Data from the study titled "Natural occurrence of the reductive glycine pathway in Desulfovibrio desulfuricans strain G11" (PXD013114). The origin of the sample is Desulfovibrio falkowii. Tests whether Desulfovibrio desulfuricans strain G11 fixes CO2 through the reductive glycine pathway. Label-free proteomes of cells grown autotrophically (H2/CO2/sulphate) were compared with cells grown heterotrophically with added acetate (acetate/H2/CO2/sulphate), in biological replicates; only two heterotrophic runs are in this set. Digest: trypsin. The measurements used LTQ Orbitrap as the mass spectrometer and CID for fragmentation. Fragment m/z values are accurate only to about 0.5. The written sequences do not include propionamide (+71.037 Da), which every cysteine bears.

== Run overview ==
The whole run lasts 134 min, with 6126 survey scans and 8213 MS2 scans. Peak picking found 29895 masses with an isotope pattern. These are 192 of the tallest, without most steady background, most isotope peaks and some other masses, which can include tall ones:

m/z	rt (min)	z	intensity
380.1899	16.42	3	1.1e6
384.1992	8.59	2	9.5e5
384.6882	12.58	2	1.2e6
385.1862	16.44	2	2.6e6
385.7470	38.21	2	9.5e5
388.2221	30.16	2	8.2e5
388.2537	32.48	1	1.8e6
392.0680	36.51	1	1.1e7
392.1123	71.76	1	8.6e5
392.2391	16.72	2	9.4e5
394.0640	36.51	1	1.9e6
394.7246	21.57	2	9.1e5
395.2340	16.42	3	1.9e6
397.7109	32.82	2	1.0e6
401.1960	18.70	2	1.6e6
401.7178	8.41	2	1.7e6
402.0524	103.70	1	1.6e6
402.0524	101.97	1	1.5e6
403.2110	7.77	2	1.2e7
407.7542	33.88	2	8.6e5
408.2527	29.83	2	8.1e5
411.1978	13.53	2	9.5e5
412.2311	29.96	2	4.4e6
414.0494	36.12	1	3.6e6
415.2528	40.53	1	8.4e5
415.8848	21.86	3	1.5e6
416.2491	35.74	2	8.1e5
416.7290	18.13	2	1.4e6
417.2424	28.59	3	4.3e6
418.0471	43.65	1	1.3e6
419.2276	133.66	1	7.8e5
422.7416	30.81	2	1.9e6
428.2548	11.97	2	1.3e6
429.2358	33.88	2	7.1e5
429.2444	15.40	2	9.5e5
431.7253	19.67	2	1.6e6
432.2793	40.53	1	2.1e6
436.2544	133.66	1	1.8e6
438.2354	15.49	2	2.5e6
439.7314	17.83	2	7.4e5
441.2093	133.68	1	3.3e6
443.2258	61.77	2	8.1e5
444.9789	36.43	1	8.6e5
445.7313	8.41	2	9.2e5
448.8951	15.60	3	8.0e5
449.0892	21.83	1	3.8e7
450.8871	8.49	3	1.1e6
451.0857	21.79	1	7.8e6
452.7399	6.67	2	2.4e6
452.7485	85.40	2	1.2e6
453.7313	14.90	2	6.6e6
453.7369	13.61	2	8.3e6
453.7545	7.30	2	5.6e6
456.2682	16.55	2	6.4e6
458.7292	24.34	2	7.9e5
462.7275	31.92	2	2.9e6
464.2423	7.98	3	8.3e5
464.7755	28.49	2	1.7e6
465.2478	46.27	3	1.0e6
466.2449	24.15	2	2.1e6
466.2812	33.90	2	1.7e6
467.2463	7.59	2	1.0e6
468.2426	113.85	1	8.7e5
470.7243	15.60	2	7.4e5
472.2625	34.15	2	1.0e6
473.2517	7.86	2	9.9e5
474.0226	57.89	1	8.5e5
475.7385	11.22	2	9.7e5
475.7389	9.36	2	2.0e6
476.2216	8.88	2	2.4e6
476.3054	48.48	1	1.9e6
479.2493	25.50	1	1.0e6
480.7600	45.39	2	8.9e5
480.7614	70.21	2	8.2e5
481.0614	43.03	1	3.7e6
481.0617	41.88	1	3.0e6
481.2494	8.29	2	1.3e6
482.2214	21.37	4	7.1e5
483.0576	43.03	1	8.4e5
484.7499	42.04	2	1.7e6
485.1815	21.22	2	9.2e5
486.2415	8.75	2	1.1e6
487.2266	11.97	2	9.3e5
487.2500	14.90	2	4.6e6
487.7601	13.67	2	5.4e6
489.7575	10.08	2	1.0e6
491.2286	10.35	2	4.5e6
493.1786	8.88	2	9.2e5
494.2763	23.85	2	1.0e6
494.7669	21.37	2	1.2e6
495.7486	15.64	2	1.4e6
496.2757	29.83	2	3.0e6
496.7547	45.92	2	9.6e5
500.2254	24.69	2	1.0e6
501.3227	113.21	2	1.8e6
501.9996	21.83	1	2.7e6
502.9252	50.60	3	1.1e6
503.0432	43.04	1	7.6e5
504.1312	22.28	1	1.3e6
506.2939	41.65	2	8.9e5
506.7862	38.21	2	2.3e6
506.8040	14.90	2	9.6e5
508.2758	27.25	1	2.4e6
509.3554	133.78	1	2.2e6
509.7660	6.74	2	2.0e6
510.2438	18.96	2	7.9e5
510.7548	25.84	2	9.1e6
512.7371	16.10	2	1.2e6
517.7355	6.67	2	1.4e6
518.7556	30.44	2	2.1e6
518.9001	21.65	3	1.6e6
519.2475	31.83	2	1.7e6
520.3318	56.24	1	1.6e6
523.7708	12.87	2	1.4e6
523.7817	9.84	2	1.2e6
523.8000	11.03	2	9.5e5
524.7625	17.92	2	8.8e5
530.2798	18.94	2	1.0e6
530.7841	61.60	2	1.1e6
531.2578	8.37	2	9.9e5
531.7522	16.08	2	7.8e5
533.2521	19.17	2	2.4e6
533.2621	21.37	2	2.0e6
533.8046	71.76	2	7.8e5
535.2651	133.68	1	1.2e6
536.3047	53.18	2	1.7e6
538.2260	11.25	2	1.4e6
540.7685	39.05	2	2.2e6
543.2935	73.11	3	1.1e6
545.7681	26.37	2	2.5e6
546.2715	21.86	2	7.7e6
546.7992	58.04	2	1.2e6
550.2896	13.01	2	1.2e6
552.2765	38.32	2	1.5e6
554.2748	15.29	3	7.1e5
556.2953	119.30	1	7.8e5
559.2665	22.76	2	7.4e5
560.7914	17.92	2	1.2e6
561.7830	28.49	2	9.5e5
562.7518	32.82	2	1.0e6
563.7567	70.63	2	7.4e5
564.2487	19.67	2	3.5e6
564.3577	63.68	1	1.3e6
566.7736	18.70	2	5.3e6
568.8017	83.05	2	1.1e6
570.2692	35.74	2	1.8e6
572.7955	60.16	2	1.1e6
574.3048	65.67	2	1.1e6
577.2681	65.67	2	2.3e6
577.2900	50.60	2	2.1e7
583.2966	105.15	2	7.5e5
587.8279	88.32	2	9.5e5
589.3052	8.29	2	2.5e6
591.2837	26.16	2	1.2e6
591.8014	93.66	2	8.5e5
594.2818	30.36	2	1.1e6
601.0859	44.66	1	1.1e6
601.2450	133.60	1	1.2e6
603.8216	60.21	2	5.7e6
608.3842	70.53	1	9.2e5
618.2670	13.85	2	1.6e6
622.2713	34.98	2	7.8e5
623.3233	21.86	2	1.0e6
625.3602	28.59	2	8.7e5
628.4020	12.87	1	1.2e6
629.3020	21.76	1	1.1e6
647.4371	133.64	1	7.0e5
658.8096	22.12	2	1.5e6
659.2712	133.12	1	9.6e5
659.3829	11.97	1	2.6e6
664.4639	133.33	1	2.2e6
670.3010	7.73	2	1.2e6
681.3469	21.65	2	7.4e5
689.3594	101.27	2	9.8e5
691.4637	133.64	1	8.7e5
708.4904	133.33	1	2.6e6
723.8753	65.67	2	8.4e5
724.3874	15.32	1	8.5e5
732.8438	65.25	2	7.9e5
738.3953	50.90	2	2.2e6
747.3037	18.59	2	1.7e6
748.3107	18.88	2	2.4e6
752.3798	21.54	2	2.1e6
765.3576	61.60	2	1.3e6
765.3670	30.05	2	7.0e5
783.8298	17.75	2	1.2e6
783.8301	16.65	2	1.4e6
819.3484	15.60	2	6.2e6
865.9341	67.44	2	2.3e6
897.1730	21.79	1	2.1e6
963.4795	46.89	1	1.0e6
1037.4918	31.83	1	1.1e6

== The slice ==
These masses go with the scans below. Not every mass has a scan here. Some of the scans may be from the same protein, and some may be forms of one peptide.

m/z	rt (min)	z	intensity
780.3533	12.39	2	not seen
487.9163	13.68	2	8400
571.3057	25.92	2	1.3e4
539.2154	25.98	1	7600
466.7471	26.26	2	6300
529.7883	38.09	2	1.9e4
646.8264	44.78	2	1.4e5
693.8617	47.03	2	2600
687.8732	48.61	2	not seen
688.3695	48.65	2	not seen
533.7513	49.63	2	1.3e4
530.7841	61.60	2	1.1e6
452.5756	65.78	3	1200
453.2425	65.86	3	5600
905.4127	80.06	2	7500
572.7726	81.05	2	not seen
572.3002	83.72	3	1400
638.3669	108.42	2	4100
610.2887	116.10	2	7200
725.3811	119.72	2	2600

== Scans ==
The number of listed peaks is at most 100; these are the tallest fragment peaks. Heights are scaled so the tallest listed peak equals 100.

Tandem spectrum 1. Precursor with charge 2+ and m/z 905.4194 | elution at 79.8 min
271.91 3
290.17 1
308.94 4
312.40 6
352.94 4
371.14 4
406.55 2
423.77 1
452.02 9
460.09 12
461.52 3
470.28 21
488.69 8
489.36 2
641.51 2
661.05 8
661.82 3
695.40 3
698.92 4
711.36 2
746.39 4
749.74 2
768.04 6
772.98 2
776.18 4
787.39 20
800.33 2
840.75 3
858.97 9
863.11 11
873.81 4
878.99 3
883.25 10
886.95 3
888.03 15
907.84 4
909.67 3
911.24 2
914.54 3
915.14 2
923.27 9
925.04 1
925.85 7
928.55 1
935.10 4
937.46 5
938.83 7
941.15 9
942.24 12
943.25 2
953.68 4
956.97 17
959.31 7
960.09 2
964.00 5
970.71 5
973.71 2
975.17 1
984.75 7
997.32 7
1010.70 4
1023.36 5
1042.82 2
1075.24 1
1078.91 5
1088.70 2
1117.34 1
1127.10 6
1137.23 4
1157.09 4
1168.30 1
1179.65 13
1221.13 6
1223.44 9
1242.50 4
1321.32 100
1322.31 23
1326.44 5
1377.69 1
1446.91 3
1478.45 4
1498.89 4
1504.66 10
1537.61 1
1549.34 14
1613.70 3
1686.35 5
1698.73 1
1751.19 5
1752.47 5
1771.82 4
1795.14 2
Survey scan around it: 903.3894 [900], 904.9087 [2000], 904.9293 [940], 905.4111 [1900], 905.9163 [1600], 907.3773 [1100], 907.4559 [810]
Putative peptide: none found

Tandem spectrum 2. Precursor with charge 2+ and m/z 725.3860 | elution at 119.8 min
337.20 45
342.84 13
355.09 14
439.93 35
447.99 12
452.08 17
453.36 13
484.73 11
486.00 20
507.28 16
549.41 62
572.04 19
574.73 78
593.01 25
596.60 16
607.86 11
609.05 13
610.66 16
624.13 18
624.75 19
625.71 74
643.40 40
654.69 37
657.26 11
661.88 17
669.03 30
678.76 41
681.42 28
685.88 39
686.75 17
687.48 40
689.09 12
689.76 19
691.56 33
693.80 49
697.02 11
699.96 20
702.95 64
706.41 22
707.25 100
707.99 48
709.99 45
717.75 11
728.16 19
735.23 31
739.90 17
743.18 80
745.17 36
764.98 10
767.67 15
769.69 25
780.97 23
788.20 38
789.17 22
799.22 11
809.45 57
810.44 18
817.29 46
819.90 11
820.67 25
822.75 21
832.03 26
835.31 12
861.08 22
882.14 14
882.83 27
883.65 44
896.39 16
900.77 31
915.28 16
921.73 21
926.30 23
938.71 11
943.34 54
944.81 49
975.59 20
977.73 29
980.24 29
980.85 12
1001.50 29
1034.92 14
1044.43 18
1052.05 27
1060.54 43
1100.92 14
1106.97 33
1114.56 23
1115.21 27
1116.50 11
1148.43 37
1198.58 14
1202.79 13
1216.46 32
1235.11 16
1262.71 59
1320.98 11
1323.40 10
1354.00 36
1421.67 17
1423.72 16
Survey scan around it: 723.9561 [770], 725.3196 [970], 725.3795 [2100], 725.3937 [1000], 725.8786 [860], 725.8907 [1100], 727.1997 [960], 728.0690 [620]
Putative peptide: EATPLEFLPAFSK (99%)
From: D-cysteine desulfhydrase (Defa_23890, A0ABQ0EBF2)
Labelled peaks:
ion	m/z
y4	452.08
y5	549.41
y7	809.45
y10	1148.43
y10^2+	574.73
b7	788.20
b11	1216.46
b11-H2O	1198.58
b7 M+1	789.17
y7 M+1	810.44

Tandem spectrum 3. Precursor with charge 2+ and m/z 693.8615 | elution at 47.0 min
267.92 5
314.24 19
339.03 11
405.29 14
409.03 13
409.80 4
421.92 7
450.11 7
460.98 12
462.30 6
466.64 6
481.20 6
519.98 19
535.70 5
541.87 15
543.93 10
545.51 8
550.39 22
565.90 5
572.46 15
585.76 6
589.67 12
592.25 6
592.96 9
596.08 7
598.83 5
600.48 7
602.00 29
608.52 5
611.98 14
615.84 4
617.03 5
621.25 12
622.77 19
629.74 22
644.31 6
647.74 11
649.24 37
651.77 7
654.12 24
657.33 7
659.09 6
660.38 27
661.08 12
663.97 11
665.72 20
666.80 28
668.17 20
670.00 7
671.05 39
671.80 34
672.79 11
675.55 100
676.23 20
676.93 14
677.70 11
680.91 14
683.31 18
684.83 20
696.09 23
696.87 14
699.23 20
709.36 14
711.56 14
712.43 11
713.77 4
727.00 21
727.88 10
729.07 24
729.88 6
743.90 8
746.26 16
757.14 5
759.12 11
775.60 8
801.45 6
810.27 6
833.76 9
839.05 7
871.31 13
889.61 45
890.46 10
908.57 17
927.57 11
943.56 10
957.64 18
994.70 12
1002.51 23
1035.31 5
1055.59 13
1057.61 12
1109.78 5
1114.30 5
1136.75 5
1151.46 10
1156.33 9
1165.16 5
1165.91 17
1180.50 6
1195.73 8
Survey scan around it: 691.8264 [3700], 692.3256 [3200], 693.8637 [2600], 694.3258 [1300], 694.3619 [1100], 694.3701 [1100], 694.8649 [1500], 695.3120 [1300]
Putative peptide: LATVLNDAQNEAK (99%)
From: Chaperone protein ClpB (clpB, A0ABQ0EA23)
Labelled peaks:
ion	m/z
y6	660.38
y8	889.61
y9	1002.51
y11^2+	602.00
b7-H2O	709.36
b9-H2O	908.57
precursor-H2O^2+	684.83
y8 M+1	890.46

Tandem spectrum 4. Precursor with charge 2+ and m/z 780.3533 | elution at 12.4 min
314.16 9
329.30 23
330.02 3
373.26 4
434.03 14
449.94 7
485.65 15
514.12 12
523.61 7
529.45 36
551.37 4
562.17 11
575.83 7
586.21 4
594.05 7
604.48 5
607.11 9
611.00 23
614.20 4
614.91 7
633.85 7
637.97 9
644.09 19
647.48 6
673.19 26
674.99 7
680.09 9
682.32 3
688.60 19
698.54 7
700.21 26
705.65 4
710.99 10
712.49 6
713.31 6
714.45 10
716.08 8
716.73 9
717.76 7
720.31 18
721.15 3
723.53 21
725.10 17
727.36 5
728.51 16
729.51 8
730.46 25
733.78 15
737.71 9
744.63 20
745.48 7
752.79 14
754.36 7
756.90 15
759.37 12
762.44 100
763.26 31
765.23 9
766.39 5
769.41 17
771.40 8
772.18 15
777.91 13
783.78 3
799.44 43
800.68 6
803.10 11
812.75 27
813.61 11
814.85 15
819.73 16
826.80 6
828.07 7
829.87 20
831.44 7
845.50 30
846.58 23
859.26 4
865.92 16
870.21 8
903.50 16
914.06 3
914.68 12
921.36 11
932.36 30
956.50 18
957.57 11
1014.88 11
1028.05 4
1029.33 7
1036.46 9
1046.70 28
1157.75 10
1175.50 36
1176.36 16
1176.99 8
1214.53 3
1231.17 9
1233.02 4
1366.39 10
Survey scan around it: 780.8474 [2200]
Putative peptide: LAEAENSDGSGAEGPR (99%)
From: Chaperone protein ClpB (clpB, A0ABQ0EA23)
Labelled peaks:
ion	m/z
y3	329.30
y5	529.45
y6	586.21
y7	673.19
y8	730.46
y9	845.50
y10	932.36
y11	1046.70
y12	1175.50
y14^2+	688.60
b3	314.16
y8-H2O	712.49
b7-NH3	698.54
b10-H2O	956.50
b13-NH3	1214.53
precursor-H2O^2+	771.40
b10-H2O M+1	957.57
y12 M+1	1176.36

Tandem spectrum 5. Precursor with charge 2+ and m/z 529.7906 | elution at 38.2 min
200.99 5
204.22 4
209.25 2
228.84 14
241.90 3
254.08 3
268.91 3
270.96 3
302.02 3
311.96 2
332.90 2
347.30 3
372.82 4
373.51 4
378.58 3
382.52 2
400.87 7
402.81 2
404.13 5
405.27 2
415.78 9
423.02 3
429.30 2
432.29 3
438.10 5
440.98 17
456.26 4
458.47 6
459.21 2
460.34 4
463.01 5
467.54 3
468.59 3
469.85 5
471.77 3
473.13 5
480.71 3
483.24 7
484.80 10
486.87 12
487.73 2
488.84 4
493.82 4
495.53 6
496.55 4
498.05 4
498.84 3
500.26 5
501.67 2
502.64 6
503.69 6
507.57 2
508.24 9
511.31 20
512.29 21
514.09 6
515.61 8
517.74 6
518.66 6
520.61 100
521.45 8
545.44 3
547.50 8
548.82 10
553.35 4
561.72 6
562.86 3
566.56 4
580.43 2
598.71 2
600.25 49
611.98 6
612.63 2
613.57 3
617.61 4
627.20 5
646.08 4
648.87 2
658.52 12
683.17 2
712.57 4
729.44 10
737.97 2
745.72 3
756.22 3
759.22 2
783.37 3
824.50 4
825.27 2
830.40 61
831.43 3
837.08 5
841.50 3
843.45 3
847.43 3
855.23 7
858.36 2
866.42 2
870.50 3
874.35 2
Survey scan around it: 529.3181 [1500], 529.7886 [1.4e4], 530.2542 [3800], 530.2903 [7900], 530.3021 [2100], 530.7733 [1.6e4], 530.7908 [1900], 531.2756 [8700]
Putative peptide: DLTEPTVVGK (98%)
From: Quinone-interacting membrane-bound oxidoreductase complex subunit QmoC (qmoC, A0ABQ0E4H3)
Labelled peaks:
ion	m/z
y6	600.25
y7	729.44
y8	830.40
y8^2+	415.78
b2	228.84
b4	459.21
b7	756.22
b4-H2O	440.98
precursor-H2O^2+	520.61
y8 M+1	831.43

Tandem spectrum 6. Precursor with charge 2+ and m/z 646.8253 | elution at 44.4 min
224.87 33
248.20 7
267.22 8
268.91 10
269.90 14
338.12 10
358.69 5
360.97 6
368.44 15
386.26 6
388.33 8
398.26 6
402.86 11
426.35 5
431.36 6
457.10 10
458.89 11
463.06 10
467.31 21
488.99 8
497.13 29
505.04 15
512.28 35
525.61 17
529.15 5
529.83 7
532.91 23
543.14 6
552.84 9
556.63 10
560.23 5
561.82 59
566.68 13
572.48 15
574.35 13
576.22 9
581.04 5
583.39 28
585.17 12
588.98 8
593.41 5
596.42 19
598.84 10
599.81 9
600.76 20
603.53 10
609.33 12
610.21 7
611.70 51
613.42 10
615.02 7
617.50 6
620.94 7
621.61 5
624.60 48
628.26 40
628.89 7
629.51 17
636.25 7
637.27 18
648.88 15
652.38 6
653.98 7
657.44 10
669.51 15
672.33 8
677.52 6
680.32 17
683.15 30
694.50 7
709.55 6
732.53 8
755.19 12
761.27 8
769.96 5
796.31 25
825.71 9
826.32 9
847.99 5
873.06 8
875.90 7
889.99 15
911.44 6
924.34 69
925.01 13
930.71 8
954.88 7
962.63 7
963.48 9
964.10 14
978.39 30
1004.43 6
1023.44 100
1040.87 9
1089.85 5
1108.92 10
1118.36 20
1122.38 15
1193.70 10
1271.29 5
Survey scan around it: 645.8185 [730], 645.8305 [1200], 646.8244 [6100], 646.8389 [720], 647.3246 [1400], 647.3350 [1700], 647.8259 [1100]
Putative peptide: VAVVQDDVEYR (99%)
From: Uncharacterized protein (Defa_26360, A0ABQ0EBZ0)
Labelled peaks:
ion	m/z
y2	338.12
y3	467.31
y6	796.31
y7	924.34
y8	1023.44
y8^2+	512.28
y9	1122.38
y9^2+	561.82
y10	1193.70
b3	269.90
b5	497.13
b8	826.32
b10	1118.36

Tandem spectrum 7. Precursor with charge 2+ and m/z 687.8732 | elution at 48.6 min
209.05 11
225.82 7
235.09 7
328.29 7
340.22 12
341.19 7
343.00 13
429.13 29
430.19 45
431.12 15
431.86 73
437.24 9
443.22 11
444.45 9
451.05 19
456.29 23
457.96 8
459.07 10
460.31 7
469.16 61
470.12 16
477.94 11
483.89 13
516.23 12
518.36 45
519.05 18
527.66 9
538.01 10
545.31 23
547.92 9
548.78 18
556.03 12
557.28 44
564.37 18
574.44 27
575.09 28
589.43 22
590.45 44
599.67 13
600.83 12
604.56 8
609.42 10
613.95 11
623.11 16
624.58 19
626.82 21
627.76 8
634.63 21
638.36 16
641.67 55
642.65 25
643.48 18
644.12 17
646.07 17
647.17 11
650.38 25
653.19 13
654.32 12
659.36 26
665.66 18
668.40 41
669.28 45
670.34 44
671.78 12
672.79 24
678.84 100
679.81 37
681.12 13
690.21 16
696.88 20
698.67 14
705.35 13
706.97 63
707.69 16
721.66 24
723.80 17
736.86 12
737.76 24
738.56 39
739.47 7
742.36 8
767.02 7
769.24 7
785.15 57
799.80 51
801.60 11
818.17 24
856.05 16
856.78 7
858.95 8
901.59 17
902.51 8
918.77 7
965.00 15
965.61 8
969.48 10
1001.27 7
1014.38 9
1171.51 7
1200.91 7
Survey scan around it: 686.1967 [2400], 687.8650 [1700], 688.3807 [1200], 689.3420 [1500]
Putative peptide: YVQQAVETPLAR (90%)
From: Chaperone protein ClpB (clpB, A0ABQ0EA23)
Labelled peaks:
ion	m/z
y4	456.29
y5	557.28
y7	785.15
b4	519.05
b5	590.45
b7	818.17
a2	235.09
precursor-H2O^2+	678.84

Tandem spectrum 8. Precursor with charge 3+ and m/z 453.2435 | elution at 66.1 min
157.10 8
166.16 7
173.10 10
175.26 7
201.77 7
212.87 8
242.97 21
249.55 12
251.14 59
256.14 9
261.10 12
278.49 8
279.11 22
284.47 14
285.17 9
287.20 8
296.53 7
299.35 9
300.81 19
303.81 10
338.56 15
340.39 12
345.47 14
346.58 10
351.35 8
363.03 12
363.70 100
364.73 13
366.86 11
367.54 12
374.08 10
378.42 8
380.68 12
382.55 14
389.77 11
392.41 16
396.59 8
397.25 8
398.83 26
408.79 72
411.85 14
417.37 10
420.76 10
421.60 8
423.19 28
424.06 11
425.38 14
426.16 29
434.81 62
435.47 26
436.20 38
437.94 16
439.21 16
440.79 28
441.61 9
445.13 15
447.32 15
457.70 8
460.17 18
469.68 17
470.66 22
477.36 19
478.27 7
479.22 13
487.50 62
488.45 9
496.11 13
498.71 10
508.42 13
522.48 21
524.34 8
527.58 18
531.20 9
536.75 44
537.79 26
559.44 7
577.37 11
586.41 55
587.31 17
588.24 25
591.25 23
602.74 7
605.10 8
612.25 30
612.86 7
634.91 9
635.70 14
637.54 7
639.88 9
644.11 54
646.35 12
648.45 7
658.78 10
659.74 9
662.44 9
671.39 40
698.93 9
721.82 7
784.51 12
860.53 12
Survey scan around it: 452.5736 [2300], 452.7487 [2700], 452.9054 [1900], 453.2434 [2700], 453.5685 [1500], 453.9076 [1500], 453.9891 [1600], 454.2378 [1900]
Putative peptide: SPVVLTFDAHNR picked at isotope +2 (99%)
From: Aspartate 1-decarboxylase (panD, A0ABQ0E8E4)
Labelled peaks:
ion	m/z
y1	175.26
y3	426.16
y5	612.25
y7	860.53
y8^2+	487.50
y9^2+	536.75
y10^2+	586.41
y11^2+	634.91
b6^2+	299.35
b11^2+	591.25
b7-H2O^2+	363.70
a3	256.14
a2 or y1-H2O	157.10

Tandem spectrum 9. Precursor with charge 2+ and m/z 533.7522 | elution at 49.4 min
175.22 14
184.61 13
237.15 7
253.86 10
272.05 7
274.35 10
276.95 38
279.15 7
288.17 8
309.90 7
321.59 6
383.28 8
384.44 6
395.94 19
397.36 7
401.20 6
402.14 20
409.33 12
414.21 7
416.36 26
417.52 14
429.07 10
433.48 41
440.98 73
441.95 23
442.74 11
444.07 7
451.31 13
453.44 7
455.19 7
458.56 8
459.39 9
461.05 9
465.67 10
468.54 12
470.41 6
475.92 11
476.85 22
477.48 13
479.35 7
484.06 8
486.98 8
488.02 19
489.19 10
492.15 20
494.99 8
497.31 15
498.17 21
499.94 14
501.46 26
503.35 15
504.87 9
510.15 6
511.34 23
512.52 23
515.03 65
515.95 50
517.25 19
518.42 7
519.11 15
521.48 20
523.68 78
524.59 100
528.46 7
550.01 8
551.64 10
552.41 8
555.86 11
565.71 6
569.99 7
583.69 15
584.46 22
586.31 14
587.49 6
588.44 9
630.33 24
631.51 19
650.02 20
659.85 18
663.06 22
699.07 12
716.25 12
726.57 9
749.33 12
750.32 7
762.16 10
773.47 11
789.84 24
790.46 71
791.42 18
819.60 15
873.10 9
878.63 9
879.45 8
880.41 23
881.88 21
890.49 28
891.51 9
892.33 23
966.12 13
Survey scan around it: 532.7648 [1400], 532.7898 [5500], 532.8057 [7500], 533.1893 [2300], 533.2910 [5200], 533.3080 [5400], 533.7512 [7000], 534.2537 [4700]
Putative peptide: not identified

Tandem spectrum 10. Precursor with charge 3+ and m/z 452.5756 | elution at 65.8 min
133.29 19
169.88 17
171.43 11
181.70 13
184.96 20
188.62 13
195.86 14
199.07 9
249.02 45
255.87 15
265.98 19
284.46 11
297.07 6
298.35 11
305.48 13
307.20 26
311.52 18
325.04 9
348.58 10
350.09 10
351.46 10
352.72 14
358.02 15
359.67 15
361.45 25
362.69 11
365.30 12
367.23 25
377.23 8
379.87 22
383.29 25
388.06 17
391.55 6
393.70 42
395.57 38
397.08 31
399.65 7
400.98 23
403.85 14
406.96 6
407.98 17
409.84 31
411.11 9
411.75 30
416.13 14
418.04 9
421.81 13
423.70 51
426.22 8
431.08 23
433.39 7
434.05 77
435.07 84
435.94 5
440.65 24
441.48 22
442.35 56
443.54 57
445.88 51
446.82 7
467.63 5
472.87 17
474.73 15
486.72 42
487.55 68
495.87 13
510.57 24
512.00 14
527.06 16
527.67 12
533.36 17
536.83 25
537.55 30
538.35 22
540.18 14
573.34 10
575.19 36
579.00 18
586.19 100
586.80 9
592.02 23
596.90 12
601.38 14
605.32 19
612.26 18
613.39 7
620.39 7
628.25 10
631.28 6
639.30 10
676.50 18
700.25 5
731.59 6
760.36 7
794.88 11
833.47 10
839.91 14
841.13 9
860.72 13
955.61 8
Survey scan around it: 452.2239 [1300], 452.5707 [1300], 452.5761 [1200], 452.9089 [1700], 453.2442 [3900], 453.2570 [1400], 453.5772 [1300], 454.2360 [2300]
Putative peptide: SPVVLTFDAHNR (99%)
From: Aspartate 1-decarboxylase (panD, A0ABQ0E8E4)
Labelled peaks:
ion	m/z
y3	426.22
y5	612.26
y8^2+	487.55
y9^2+	536.83
y10^2+	586.19
y10^3+	391.55
y11^3+	423.70
b2	184.96
b4	383.29
y5 M+1	613.39

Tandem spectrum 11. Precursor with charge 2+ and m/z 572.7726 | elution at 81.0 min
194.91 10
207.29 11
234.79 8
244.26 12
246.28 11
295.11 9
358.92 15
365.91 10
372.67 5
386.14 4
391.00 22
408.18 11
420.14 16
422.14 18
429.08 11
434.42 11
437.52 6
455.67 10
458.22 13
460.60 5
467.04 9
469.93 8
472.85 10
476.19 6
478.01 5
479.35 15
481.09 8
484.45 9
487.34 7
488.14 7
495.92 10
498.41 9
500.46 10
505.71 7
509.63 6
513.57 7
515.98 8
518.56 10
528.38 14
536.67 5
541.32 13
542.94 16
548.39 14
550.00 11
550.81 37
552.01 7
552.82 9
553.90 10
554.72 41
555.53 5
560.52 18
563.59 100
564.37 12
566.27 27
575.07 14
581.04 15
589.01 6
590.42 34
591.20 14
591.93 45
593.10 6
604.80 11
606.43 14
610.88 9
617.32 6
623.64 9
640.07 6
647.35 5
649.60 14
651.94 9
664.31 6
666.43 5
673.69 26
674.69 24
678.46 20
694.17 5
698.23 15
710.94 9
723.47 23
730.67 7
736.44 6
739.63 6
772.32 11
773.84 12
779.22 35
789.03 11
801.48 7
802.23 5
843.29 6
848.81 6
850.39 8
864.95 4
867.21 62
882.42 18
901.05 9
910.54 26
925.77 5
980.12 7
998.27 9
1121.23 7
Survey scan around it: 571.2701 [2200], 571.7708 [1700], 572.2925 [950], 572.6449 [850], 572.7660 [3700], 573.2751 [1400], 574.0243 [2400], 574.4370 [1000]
Putative peptide: SFMTTDAFPK (95%)
From: Arginine biosynthesis bifunctional protein ArgJ (argJ, A0ABQ0E4H1)
Labelled peaks:
ion	m/z
y2	244.26
y6	678.46
y7	779.22
y8	910.54
y8^2+	455.67
b4	467.04
b9	998.27
precursor-H2O^2+	563.59

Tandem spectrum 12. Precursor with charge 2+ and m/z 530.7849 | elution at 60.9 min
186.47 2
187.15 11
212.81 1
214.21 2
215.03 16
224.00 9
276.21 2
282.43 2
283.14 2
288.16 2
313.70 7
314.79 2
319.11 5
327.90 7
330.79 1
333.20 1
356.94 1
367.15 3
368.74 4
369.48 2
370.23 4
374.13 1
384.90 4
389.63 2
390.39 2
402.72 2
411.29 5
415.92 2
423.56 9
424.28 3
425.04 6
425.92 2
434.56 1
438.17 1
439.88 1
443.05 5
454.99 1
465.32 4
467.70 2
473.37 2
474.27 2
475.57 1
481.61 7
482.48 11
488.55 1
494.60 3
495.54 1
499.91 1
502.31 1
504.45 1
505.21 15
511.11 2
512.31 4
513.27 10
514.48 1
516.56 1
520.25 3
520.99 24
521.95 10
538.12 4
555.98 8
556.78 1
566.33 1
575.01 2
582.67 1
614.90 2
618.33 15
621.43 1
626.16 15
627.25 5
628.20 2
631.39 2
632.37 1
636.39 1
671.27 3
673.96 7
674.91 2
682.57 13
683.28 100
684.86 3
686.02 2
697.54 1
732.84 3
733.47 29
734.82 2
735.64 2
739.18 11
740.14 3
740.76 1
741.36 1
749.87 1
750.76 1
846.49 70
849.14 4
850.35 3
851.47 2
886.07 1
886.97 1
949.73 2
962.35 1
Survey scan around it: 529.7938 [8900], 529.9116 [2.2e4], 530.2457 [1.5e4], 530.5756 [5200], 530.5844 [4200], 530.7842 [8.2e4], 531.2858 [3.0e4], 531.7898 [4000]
Putative peptide: TLLDIDNTR (99%)
From: Keratin, type I cytoskeletal 9 (KRT9, P35527, Homo sapiens) (or a close relative), a common contaminant
Labelled peaks:
ion	m/z
y4	505.21
y5	618.33
y6	733.47
y6^2+	367.15
y7	846.49
y7^2+	423.56
b2	215.03
b6	671.27
a2	187.15

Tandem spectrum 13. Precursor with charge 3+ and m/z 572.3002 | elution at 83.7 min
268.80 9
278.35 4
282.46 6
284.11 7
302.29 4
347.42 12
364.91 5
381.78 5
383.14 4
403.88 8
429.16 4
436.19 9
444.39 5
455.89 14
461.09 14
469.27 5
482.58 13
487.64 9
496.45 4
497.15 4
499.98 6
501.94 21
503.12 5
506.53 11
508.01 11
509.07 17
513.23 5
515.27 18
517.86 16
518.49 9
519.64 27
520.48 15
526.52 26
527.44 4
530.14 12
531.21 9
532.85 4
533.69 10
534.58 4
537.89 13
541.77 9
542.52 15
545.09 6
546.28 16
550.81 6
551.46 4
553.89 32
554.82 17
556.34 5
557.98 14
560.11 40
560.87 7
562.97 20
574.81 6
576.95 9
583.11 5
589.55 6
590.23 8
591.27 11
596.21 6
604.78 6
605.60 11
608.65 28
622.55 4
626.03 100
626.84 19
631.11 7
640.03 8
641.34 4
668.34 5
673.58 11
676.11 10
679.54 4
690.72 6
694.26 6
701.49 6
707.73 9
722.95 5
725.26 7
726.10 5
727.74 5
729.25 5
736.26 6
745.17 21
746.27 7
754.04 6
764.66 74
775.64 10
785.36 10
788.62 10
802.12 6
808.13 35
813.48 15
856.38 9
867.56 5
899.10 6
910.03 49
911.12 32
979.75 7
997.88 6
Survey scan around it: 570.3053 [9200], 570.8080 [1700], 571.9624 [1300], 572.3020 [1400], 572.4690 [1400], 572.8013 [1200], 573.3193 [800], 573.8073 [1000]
Putative peptide: VSNYIVKPFTADTMK picked at isotope +1 (95%)
From: Chemotaxis response regulator CheY (Defa_24070, A0ABQ0EAT2)
Labelled peaks:
ion	m/z
y7	813.48
y8^2+	455.89
y9^2+	519.64
y11^2+	626.03
y12^2+	707.73
y13^2+	764.66
y14^2+	808.13

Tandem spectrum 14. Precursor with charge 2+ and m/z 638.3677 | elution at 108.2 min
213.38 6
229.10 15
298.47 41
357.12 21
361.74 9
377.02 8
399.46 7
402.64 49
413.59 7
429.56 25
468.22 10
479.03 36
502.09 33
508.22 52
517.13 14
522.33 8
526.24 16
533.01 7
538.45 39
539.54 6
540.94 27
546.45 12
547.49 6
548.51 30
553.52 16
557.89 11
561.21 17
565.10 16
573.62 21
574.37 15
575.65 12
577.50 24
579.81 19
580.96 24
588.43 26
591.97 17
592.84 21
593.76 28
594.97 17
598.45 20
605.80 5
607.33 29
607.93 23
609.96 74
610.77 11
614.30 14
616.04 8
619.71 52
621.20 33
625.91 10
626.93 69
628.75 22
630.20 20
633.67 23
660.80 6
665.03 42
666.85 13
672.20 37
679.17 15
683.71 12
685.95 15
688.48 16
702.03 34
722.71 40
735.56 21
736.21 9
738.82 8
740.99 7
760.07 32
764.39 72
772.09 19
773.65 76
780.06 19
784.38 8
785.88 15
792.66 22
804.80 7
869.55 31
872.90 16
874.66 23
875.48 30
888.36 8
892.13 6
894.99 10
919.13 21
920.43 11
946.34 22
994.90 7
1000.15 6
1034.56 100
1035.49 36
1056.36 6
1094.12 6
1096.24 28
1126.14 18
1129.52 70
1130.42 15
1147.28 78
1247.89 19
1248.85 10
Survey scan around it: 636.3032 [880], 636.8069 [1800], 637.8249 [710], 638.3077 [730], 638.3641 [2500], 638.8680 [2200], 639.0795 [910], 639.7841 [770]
Putative peptide: KLDFAIADALAK (99%)
From: D-cysteine desulfhydrase (Defa_23890, A0ABQ0EBF2)
Labelled peaks:
ion	m/z
y5	517.13
y6	588.43
y10	1034.56
b3	357.12
b6	688.48
b11	1129.52
y10 M+1	1035.49
b11 M+1	1130.42

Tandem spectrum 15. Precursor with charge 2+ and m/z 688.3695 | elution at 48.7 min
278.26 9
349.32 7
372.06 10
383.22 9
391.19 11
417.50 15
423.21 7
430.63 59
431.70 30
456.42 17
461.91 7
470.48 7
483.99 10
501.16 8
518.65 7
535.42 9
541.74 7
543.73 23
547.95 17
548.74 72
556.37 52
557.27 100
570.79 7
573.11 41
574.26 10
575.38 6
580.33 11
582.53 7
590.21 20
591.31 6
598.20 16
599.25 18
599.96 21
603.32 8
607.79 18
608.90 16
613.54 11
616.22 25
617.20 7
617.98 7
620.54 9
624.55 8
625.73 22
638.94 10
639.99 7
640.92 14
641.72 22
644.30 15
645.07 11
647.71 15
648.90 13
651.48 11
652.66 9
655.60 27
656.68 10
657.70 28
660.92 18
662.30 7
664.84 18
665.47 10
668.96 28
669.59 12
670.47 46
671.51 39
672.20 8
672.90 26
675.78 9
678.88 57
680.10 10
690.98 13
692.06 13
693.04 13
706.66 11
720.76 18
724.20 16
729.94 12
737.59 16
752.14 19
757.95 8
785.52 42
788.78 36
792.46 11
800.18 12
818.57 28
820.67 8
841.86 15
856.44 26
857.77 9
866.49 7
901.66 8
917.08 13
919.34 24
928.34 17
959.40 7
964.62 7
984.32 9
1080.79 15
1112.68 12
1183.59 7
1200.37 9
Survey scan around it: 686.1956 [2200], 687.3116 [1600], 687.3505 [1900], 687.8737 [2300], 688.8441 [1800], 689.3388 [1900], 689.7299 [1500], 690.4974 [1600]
Putative peptide: YVQQAVETPLAR picked at isotope +1 (99%)
From: Chaperone protein ClpB (clpB, A0ABQ0EA23)
Labelled peaks:
ion	m/z
y5	557.27
y7	785.52
y8	856.44
y10	1112.68
b3	391.19
b5	590.21
b8	919.34
b4-H2O	501.16
b6-NH3	672.20
b11-NH3	1183.59
precursor-H2O^2+	678.88
b5 M+1	591.31

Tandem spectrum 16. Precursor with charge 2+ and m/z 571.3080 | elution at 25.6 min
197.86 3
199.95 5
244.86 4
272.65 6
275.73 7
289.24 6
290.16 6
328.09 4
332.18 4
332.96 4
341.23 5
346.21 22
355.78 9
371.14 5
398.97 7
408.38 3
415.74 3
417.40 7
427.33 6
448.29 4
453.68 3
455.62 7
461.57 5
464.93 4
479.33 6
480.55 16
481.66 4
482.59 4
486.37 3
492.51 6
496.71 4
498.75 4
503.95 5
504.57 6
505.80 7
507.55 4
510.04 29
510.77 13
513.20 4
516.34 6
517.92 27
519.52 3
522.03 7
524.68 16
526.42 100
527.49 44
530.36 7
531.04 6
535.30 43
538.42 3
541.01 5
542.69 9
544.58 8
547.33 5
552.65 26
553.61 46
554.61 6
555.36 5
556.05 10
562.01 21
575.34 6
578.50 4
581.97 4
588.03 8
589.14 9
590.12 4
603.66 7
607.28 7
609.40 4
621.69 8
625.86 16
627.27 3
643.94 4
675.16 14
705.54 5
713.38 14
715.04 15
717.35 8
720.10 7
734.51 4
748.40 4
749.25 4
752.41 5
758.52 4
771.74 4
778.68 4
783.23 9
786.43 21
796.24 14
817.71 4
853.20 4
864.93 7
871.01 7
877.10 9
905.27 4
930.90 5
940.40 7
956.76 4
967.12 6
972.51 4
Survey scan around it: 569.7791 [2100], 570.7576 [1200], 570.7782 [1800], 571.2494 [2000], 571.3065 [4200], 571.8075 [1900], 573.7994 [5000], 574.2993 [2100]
Putative peptide: NAGLAAQGIGNR (99%)
From: Motility protein (Defa_24990, A0ABQ0EBI4)
Labelled peaks:
ion	m/z
y7	715.04
y8	786.43
b4	355.78
b9	796.24
b10	853.20
a5	398.97
precursor-H2O^2+	562.01

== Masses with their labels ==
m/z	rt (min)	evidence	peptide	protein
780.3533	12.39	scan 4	LAEAENSDGSGAEGPR	clpB
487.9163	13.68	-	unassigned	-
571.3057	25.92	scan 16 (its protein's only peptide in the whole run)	NAGLAAQGIGNR	Motility protein (A0ABQ0EBI4) (rests on one peptide)
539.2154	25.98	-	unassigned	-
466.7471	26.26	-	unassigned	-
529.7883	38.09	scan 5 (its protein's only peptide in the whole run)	DLTEPTVVGK	qmoC (rests on one peptide)
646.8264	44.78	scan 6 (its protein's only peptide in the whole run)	VAVVQDDVEYR	Uncharacterized protein (A0ABQ0EBZ0) (rests on one peptide)
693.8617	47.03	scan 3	LATVLNDAQNEAK	clpB
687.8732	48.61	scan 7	YVQQAVETPLAR	clpB
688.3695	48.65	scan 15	YVQQAVETPLAR picked at isotope +1	clpB
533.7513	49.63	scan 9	unassigned	-
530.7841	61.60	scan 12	TLLDIDNTR	KRT9 of Homo sapiens (or a close relative), a contaminant
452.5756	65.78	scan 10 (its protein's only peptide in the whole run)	SPVVLTFDAHNR	panD (rests on one peptide)
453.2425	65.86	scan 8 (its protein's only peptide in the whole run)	SPVVLTFDAHNR picked at isotope +2	panD (rests on one peptide)
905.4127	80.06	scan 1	unassigned	-
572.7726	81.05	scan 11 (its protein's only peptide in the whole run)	SFMTTDAFPK	argJ (rests on one peptide)
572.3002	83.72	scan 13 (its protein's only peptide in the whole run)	VSNYIVKPFTADTMK picked at isotope +1	Chemotaxis response regulator CheY (A0ABQ0EAT2) (rests on one peptide)
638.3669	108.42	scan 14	KLDFAIADALAK	D-cysteine desulfhydrase (A0ABQ0EBF2)
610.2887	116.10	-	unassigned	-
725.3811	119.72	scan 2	EATPLEFLPAFSK	D-cysteine desulfhydrase (A0ABQ0EBF2)

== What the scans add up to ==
- Scans 2 and 14: 2 peptides of D-cysteine desulfhydrase (Defa_23890, A0ABQ0EBF2). These scans cover residues 14-26 and 53-64 of its 333 residues.
- Scans 3, 4, 7 and 15: 3 peptides of Chaperone protein ClpB (clpB, A0ABQ0EA23). These scans cover residues 90-102, 518-533 and 830-841 of its 868 residues.